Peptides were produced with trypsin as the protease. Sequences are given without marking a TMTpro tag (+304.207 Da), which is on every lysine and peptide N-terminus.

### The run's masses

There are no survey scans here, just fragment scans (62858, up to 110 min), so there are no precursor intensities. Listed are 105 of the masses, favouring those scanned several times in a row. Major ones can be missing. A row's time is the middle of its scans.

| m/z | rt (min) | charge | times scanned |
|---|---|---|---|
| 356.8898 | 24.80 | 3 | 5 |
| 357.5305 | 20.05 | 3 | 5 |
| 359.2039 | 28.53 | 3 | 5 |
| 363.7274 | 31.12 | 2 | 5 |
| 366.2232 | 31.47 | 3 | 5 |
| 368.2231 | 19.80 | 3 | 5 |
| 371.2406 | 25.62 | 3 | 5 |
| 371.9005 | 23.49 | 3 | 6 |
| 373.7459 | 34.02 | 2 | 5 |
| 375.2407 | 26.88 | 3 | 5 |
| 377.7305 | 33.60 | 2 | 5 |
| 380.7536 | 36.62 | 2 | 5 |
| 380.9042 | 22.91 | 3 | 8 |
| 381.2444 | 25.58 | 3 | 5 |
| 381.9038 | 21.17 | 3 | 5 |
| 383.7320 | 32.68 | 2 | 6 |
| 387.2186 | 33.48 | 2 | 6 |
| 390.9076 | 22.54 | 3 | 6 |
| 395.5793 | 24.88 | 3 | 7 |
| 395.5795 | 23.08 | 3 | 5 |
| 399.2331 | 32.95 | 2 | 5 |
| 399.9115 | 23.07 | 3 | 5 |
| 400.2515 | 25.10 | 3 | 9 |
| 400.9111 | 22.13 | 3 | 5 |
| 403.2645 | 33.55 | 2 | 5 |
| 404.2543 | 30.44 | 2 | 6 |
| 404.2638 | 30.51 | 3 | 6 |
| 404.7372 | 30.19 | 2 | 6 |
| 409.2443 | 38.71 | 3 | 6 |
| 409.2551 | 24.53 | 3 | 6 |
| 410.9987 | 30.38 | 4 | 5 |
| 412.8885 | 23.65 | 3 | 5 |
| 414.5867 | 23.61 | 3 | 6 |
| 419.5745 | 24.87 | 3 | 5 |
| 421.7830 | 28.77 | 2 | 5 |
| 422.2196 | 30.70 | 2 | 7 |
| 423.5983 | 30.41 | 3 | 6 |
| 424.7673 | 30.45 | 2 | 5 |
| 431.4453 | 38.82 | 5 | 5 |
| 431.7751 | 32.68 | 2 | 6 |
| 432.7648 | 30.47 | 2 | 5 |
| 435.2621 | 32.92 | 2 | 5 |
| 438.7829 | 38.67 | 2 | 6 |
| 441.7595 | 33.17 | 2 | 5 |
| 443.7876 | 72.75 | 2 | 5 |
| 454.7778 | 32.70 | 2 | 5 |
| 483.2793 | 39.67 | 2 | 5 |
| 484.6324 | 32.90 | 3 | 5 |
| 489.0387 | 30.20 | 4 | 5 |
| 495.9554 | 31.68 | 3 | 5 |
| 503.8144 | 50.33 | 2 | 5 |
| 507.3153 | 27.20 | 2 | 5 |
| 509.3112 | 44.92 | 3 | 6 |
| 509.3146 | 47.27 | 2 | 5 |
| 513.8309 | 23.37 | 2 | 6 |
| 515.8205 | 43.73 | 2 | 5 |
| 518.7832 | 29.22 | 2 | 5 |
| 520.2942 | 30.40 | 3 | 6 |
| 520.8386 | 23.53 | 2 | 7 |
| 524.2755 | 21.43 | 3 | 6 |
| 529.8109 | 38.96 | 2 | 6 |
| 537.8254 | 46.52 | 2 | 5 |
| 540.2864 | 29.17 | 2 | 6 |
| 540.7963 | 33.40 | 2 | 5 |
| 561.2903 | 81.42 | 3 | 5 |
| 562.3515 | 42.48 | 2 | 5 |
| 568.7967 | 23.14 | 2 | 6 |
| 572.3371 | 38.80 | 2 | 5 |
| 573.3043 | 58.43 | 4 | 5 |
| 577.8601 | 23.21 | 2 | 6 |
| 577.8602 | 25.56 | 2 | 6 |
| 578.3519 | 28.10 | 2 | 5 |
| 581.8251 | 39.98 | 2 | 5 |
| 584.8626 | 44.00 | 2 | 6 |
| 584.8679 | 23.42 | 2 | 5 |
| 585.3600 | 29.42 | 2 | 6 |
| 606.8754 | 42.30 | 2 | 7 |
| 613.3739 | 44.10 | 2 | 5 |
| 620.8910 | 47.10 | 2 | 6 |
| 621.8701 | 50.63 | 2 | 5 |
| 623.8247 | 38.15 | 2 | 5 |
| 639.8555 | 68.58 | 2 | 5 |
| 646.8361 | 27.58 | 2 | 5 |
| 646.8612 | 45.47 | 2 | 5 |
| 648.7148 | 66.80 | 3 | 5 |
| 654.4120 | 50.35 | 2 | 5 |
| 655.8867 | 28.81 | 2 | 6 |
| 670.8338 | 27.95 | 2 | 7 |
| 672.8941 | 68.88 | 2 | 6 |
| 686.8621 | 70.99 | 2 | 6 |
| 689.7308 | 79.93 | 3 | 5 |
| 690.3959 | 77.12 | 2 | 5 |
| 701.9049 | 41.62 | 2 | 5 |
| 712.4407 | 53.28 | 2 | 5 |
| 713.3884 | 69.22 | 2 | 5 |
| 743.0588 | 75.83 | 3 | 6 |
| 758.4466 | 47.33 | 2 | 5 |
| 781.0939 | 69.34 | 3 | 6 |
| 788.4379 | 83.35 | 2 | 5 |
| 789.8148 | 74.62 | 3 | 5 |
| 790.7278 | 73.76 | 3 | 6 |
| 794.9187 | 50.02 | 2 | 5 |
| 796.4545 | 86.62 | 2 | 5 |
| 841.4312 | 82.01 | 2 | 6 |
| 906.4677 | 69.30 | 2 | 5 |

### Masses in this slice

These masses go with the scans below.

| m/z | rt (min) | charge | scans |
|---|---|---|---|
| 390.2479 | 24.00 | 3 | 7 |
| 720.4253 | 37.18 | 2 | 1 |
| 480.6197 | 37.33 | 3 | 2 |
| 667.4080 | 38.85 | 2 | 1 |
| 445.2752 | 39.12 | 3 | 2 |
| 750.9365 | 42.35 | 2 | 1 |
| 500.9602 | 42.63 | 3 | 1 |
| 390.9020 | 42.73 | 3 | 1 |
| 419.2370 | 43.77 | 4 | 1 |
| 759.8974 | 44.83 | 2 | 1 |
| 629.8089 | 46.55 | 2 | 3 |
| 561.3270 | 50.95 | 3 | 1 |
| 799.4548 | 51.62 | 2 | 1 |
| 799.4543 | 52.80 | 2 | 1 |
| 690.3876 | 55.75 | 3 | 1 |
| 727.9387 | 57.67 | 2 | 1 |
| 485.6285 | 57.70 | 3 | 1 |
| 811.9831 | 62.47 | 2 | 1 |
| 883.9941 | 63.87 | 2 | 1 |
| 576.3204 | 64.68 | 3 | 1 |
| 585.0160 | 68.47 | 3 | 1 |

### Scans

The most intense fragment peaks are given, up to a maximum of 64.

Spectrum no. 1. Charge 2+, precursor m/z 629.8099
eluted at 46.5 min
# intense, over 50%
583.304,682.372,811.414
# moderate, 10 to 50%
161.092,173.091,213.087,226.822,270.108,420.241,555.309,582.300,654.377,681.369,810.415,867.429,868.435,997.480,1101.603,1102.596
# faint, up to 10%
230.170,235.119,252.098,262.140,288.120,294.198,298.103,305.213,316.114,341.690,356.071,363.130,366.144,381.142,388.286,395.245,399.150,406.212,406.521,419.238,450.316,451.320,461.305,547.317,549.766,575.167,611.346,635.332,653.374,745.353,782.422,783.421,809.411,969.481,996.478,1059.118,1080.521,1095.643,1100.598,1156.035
Shortlist:
- DYVEGETAA | 99%
Annotated peaks: b3 682.372, b2 583.304, b4 811.414, b5 868.435, b1 420.241, internal GET-18 270.108, b6 997.480, a2 555.309, internal TA 173.091, y2 161.092, a3 654.377, a6 969.481, b7-18 1080.521, a4 783.421, intact tag 305.213, internal EGE-18 298.103, y3 262.140, internal EGE 316.114, internal GET 288.120

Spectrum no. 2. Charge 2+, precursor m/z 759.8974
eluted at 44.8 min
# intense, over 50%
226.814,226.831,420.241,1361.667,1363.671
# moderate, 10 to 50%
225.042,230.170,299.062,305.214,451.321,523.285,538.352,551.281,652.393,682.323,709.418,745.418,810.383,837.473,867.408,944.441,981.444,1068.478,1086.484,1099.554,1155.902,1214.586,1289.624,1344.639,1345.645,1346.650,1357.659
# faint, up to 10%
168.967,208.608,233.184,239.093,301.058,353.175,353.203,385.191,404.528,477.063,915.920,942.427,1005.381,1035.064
Shortlist:
- DMMQGNSK | 99%
Annotated peaks: b1 420.241, y4 709.418, b2 551.281, b4 810.383, y5 837.473, b3 682.323, y7 1099.554, y2 538.352, b6 981.444, y1 451.321, intact tag 305.214, y3 652.393, b7 1068.478, b5 867.408, a2 523.285

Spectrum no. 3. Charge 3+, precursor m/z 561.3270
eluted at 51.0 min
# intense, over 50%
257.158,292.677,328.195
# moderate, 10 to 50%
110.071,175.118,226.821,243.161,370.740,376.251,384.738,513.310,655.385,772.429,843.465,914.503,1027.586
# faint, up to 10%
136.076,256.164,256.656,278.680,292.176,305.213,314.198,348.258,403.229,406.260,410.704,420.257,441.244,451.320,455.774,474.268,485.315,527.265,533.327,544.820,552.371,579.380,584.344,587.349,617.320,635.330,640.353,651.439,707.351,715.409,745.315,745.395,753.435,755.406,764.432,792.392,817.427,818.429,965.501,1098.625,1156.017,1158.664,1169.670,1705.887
Shortlist:
- AHAAIAAGQLAVER | 99%
Annotated peaks: b4^2 328.195, b3^2 292.677, b2^2 257.158, y9 914.503, y8 843.465, y7 772.429, b1 376.251, b2 513.310, b5^2 384.738, b4 655.385, y1 175.118, immonium H 110.071, y10 1027.586, b3 584.344, b6^2 420.257, y4 474.268, y5 587.349, intact tag 305.213, y11 1098.625, y6 715.409, y7-17 755.406, internal AAI 256.164, b7^2 455.774, a2 485.315, y12 1169.670, y3 403.229, a1 348.258
Looks chimeric with: VENGNIILHTNR (3+, m/z 561.98): y4 527.265, b2 533.327, y5 640.353, y6 753.435, b5 818.429

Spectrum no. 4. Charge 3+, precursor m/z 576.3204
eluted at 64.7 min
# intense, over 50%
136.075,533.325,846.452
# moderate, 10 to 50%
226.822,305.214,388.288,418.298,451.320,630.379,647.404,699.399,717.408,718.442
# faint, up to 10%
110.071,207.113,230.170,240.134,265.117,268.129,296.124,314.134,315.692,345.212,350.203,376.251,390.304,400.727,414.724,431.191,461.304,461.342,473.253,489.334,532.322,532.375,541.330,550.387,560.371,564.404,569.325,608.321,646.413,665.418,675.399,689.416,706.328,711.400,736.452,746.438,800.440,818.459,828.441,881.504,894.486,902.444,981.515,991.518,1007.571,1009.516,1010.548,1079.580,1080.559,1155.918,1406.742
Shortlist:
- LDPSEYAN(-17.03)VK | 75%
- other | 25%
Annotated peaks: b2 533.325, immonium Y 136.075, b5 846.452, y3 647.404, y4 718.442, y1 451.320, b4-18 699.399, b1 418.298, intact tag 305.214, b4 717.408, b3 630.379, a5 818.459, y5 881.504, y2 550.387, b5-18 828.441, a1 390.304, y6 1010.548, y3-17^2 315.692, y2-18 532.375, internal PSE-18 296.124, b6 1009.516, internal AN(-17.03)V 268.129, a6 981.515, internal YAN(-17.03)V 431.191, b7 1080.559, a4 689.416, internal PSE 314.134

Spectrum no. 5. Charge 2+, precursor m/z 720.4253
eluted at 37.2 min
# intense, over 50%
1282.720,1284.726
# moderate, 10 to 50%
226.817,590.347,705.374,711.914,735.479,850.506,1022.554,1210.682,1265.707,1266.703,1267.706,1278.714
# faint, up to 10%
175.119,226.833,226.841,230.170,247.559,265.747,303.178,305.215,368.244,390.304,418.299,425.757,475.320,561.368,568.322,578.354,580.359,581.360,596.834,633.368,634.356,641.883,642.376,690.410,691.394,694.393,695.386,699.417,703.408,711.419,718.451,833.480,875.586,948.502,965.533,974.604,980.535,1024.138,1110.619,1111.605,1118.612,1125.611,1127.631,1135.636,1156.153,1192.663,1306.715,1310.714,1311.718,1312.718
Shortlist:
- LGDDKQR | 99%
Annotated peaks: parent-17^2 711.914, y3 735.479, y4 850.506, b4 705.374, y6 1022.554, b3 590.347, y4^2 425.757, parent-18^2 711.419, b1 418.299, y1 175.119, y4-17 833.480, intact tag 305.215, a1 390.304, y3-17 718.451, b6^2 633.368, b2 475.320, y2 303.178, y5 965.533, y5-17 948.502

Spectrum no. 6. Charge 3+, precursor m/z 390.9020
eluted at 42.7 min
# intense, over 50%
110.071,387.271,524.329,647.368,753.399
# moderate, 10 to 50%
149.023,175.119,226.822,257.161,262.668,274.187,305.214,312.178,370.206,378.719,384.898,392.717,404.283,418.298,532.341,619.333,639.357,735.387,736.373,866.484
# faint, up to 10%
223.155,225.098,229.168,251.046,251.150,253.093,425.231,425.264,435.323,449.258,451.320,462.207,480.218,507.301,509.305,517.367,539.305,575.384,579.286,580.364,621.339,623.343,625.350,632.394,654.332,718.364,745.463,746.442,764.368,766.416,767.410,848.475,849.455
Shortlist:
- INDHLVR | 99%
Annotated peaks: y3 387.271, b3 647.368, immonium H 110.071, y4 524.329, y6 753.399, y2 274.187, b1 418.298, y1 175.119, y4^2 262.668, intact tag 305.214, b2 532.341, y5 639.357, b4^2 392.717, y6-17 736.373, y6-18 735.387, parent-18^3 384.898, y2-17 257.161, internal HL 251.150, internal DH 253.093, internal NDHL 480.218, internal DH-28 225.098, internal HL-28 223.155, y4-17 507.301, b4-18 766.416, b5^2 449.258

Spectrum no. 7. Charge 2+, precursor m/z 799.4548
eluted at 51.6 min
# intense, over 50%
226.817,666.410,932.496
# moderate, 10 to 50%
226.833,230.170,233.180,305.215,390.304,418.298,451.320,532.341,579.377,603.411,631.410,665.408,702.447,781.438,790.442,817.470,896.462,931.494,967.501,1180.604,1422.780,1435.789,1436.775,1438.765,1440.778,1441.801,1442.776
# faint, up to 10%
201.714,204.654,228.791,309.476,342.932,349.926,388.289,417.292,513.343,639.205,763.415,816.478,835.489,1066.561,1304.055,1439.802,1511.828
Shortlist:
- LNVADN(+0.98)SGAK | 99%
Annotated peaks: y4 666.410, b6 932.496, y5 781.438, b5 817.470, b1 418.298, b2 532.341, b3 631.410, y7 967.501, intact tag 305.215, y3 579.377, y1 451.320, a3 603.411, y9 1180.604, b4 702.447, y6 896.462, a1 390.304, parent-18^2 790.442, y8 1066.561

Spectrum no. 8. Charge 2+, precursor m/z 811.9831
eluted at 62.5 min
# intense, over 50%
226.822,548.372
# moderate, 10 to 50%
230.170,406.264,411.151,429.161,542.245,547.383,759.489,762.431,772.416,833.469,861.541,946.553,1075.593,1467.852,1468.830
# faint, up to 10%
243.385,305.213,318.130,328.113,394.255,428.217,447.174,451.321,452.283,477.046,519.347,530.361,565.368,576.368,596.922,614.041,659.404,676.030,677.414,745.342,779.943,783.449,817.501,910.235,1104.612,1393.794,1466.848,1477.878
Shortlist:
- TLGADALEPK | 99%
Annotated peaks: y2 548.372, b8 1075.593, b5 762.431, b7 946.553, b1 406.264, b6 833.469, y5 861.541, intact tag 305.213, b2 519.347, y3 677.414, y1 451.321, y3-18 659.404, y8 1104.612, b3 576.368, y2-18 530.361

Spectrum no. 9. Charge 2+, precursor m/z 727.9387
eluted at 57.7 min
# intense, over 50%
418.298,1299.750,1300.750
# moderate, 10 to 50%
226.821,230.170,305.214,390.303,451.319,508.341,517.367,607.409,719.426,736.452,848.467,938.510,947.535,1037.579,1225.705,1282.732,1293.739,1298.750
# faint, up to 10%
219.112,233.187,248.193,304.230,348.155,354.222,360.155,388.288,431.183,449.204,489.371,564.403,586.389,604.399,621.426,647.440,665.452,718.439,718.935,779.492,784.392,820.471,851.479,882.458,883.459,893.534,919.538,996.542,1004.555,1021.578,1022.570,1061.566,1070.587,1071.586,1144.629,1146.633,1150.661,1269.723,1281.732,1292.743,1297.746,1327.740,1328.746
Shortlist:
- LVSDEVGK | 99%
Annotated peaks: b1 418.298, y2 508.341, y6 938.510, b5 848.467, b4 719.426, y1 451.319, b2 517.367, b6 947.535, y7 1037.579, y4 736.452, y3 607.409, a1 390.303, intact tag 305.214, b7 1004.555, y5 851.479, b3 604.399, parent-18^2 718.935, a5 820.471, y4-18 718.439, a6 919.538, a2 489.371, b3-18 586.389

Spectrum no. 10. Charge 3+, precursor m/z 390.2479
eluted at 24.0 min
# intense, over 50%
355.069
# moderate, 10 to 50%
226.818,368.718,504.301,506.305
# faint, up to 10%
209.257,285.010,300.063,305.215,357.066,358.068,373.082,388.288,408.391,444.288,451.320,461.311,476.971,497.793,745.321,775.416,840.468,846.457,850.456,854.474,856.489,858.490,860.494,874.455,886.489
Shortlist: unassigned

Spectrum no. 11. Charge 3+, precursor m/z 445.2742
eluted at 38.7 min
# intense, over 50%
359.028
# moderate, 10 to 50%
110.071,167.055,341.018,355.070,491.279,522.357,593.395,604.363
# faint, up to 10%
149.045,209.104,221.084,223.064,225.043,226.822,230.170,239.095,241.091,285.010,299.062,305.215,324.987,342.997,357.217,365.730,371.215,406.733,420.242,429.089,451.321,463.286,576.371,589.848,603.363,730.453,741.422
Shortlist:
- DAIHAAK | 99%
Annotated peaks: b3 604.363, b2 491.279, immonium H 110.071, y3 593.395, y2 522.357, b1 420.242, y1 451.321, b4^2 371.215, a3 576.371, y4^2 365.730, b5^2 406.733, y4 730.453, y4-17^2 357.217, a2 463.286, intact tag 305.215, b4 741.422

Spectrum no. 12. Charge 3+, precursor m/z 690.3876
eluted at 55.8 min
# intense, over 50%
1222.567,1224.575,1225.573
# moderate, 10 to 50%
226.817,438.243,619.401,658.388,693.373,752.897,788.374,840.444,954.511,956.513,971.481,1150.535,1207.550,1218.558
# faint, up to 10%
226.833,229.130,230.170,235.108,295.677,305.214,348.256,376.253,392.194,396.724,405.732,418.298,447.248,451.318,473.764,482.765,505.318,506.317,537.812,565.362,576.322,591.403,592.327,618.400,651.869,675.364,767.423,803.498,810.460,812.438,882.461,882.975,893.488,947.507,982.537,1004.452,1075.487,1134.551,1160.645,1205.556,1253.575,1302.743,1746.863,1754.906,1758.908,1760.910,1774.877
Shortlist:
- ISGQIDRIDSDGGK | 90%
Annotated peaks: b11^2 752.897, b9^2 651.869, intact tag 305.214, y3 565.362, y1 451.318, y5 767.423, b1 418.298, y8^2 576.322, b7^2 537.812, y6 882.461, b9 1302.743, b5 803.498
Looks chimeric with: ASETFMYAR (2+, m/z 690.35): b3 592.327, b4 693.373, y6 788.374, b5 840.444, b6 971.481, y8 1004.452, b7 1134.551

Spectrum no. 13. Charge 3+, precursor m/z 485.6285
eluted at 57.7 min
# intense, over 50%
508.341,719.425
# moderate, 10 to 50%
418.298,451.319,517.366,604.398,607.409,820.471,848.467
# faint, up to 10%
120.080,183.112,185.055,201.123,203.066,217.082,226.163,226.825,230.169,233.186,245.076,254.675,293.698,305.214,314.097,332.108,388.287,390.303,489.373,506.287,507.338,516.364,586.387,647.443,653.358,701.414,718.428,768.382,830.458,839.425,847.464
Same neutral mass as scan 9, in a different charge state and at about the same time. The peaks in common include scan 9's b1, b2, b3, b4, b5, y1, y2 and y3.
Shortlist:
- LVSDEVGK | 99%
Annotated peaks: y2 508.341, b4 719.425, b5 848.467, b1 418.298, b2 517.366, y1 451.319, b3 604.398, a5 820.471, y3 607.409, a1 390.303, internal DE 245.076, intact tag 305.214, b3-18 586.387, internal SD 203.066, internal SDE 332.108, a2 489.373, y1^2 226.163, b4-18 701.414, y2^2 254.675, internal SD-18 185.055, internal DE-28 217.082, b5-18 830.458, internal SDE-18 314.097

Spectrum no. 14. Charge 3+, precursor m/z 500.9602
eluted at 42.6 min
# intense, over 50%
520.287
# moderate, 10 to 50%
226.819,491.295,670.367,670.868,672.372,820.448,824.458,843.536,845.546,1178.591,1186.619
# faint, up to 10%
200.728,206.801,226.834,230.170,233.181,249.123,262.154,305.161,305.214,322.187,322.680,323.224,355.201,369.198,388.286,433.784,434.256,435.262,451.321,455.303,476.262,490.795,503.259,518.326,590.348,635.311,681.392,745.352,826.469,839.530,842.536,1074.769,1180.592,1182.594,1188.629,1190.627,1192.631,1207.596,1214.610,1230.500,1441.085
Shortlist:
- KEDPTFR | 70%
- other | 30%
Annotated peaks: y4 520.287, b3^2 491.295, y4-17 503.259, intact tag 305.214, b5^2 590.348, y2-17 305.161, y5 635.311, b2^2 433.784, y2 322.187

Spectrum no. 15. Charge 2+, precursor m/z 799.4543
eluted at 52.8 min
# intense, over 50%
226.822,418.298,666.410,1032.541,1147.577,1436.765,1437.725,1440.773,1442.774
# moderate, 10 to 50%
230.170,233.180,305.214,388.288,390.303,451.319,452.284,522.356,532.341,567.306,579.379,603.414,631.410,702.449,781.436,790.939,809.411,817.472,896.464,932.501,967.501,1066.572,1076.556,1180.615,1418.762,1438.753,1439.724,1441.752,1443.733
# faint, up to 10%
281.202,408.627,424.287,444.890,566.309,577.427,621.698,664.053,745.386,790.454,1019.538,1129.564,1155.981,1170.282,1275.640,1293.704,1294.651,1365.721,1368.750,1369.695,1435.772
The same precursor as scan 7. The peaks in common include scan 7's y1, y3, y4, y5, y6, y7, y8 and y9.
Shortlist:
- LNVADN(+0.98)SGAK | 99%
Annotated peaks: y4 666.410, b1 418.298, b6 932.501, y1 451.319, b2 532.341, b5 817.472, intact tag 305.214, y5 781.436, b3 631.410, y7 967.501, y9 1180.615, y6 896.464, b4 702.449, y3 579.379, a1 390.303, parent-17^2 790.939, b8 1076.556, a3 603.414, y2 522.356, y8 1066.572, b7 1019.538, parent-18^2 790.454

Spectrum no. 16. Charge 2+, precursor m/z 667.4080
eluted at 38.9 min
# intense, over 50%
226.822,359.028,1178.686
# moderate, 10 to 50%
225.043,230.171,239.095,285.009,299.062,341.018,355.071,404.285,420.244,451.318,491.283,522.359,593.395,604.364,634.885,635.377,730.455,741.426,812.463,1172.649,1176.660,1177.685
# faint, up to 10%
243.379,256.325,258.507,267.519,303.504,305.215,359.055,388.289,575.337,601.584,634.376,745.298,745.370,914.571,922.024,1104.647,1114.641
The same neutral mass as scan 11, in a different charge state and at about the same time. The peaks in common include that scan's b1, b2, b3, b4, y1, y2, y3 and y4.
Shortlist:
- DAIHAAK | 99%
Annotated peaks: y1 451.318, b4 741.426, b2 491.283, b3 604.364, y4 730.455, b1 420.244, b5 812.463, y2 522.359, y3 593.395, y6 914.571, intact tag 305.215

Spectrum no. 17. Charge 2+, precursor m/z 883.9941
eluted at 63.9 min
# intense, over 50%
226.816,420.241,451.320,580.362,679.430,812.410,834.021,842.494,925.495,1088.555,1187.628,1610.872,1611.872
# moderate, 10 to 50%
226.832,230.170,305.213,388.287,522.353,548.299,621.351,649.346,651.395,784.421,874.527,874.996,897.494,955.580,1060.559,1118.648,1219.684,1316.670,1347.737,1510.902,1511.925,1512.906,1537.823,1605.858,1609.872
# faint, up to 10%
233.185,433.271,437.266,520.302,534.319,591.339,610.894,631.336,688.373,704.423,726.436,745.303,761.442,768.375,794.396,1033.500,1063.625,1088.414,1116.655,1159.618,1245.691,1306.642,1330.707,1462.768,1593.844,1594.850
Shortlist:
- DQTYLYVEK | 99%
Annotated peaks: b5 925.495, b6 1088.555, y1 451.320, b4 812.410, b1 420.241, y2 580.362, y4 842.494, y3 679.430, b7 1187.628, b3 649.346, b2 548.299, y5 955.580, b8 1316.670, y6 1118.648, intact tag 305.213, a4 784.421, parent-18^2 874.996, y8 1347.737, a5 897.494, a6 1060.559, y7 1219.684, a3 621.351, b4-18 794.396, b3-18 631.336, a2 520.302

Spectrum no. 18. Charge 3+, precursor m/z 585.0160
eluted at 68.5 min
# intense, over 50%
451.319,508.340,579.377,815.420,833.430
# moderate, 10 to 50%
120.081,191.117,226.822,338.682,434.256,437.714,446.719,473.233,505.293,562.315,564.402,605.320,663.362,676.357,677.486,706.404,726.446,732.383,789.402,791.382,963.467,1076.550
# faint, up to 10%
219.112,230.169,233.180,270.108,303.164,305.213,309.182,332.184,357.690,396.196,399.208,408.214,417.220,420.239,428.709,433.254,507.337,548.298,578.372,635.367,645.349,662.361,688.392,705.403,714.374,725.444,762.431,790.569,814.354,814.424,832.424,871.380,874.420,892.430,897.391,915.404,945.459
Shortlist:
- DQGADTALLIK | 99%
Annotated peaks: y1 451.319, y2 564.402, b7 963.467, b3 605.320, b4 676.357, y3 677.486, b5 791.382, b8 1076.550, b6-18 874.420, b2 548.298, intact tag 305.213, b6 892.430, b1 420.239, b7-18 945.459, y4 790.569

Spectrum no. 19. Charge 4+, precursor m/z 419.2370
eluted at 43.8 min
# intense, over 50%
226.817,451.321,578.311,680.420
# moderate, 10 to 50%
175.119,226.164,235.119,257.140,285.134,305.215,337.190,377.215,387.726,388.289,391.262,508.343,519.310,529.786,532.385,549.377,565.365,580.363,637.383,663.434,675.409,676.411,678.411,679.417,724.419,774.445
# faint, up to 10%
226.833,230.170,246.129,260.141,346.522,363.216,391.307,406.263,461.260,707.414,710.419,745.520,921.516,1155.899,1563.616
Shortlist:
- DVPHFHGEK | 99%
Annotated peaks: y7^2 578.311, y1 451.321, b2 519.310, intact tag 305.215, y3 637.383, b4^2 377.215, y4^2 387.726, y4 774.445, y1^2 226.164, y6^2 529.786, y2 580.363, y5^2 461.260, b6^3 346.522, y5 921.516

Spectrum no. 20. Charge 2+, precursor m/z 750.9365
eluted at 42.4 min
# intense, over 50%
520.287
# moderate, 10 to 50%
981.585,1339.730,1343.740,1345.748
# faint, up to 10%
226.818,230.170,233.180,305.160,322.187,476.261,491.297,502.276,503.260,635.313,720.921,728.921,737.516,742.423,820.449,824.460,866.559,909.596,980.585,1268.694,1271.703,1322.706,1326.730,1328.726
Shortlist:
- KEDPTFR | 99%
Annotated peaks: y4 520.287, b3 981.585, parent-17^2 742.423, y4-17 503.260, y4-18 502.276, b2 866.559, b1 737.516, y5 635.313, y2 322.187, y2-17 305.160

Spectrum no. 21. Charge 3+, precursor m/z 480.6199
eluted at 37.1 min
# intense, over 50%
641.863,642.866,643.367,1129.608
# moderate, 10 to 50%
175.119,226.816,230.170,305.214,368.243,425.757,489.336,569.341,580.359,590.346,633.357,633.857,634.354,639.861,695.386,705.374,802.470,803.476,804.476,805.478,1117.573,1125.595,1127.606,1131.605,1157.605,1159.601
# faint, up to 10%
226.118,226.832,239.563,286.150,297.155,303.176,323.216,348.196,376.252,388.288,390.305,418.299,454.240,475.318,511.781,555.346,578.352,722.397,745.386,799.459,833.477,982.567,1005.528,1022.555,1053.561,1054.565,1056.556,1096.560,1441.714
Same neutral mass as scan 5, at another charge and at about the same time. The peaks in common include scan 5's b1, b2, b3, b4, y1, y2, y4^2 and y6.
Shortlist:
- LGDDKQR | 99%
Annotated peaks: y4^2 425.757, y3^2 368.243, y1 175.119, b4 705.374, b3 590.346, b5^2 569.341, intact tag 305.214, y6 1022.555, b1 418.299, b2 475.318, y2 303.176, y6^2 511.781, a1 390.305, y4-17 833.477, y6-17 1005.528, y2-17 286.150

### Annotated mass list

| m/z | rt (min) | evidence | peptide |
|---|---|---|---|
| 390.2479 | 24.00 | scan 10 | unlabelled |
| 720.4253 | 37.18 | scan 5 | LGDDKQR |
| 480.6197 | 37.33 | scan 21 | LGDDKQR |
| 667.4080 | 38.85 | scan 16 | DAIHAAK |
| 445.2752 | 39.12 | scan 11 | DAIHAAK |
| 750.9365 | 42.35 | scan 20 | KEDPTFR |
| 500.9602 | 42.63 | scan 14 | KEDPTFR (uncertain) |
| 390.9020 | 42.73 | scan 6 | INDHLVR |
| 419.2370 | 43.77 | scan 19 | DVPHFHGEK |
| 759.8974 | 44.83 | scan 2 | DMMQGNSK |
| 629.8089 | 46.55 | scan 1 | DYVEGETAA |
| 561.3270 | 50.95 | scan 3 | AHAAIAAGQLAVER |
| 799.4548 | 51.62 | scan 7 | LNVADN(+0.98)SGAK |
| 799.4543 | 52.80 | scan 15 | LNVADN(+0.98)SGAK |
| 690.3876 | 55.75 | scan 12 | ISGQIDRIDSDGGK |
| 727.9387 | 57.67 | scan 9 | LVSDEVGK |
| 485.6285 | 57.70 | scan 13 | LVSDEVGK |
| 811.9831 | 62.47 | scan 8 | TLGADALEPK |
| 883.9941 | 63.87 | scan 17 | DQTYLYVEK |
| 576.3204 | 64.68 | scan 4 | LDPSEYAN(-17.03)VK (uncertain) |
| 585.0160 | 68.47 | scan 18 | DQGADTALLIK |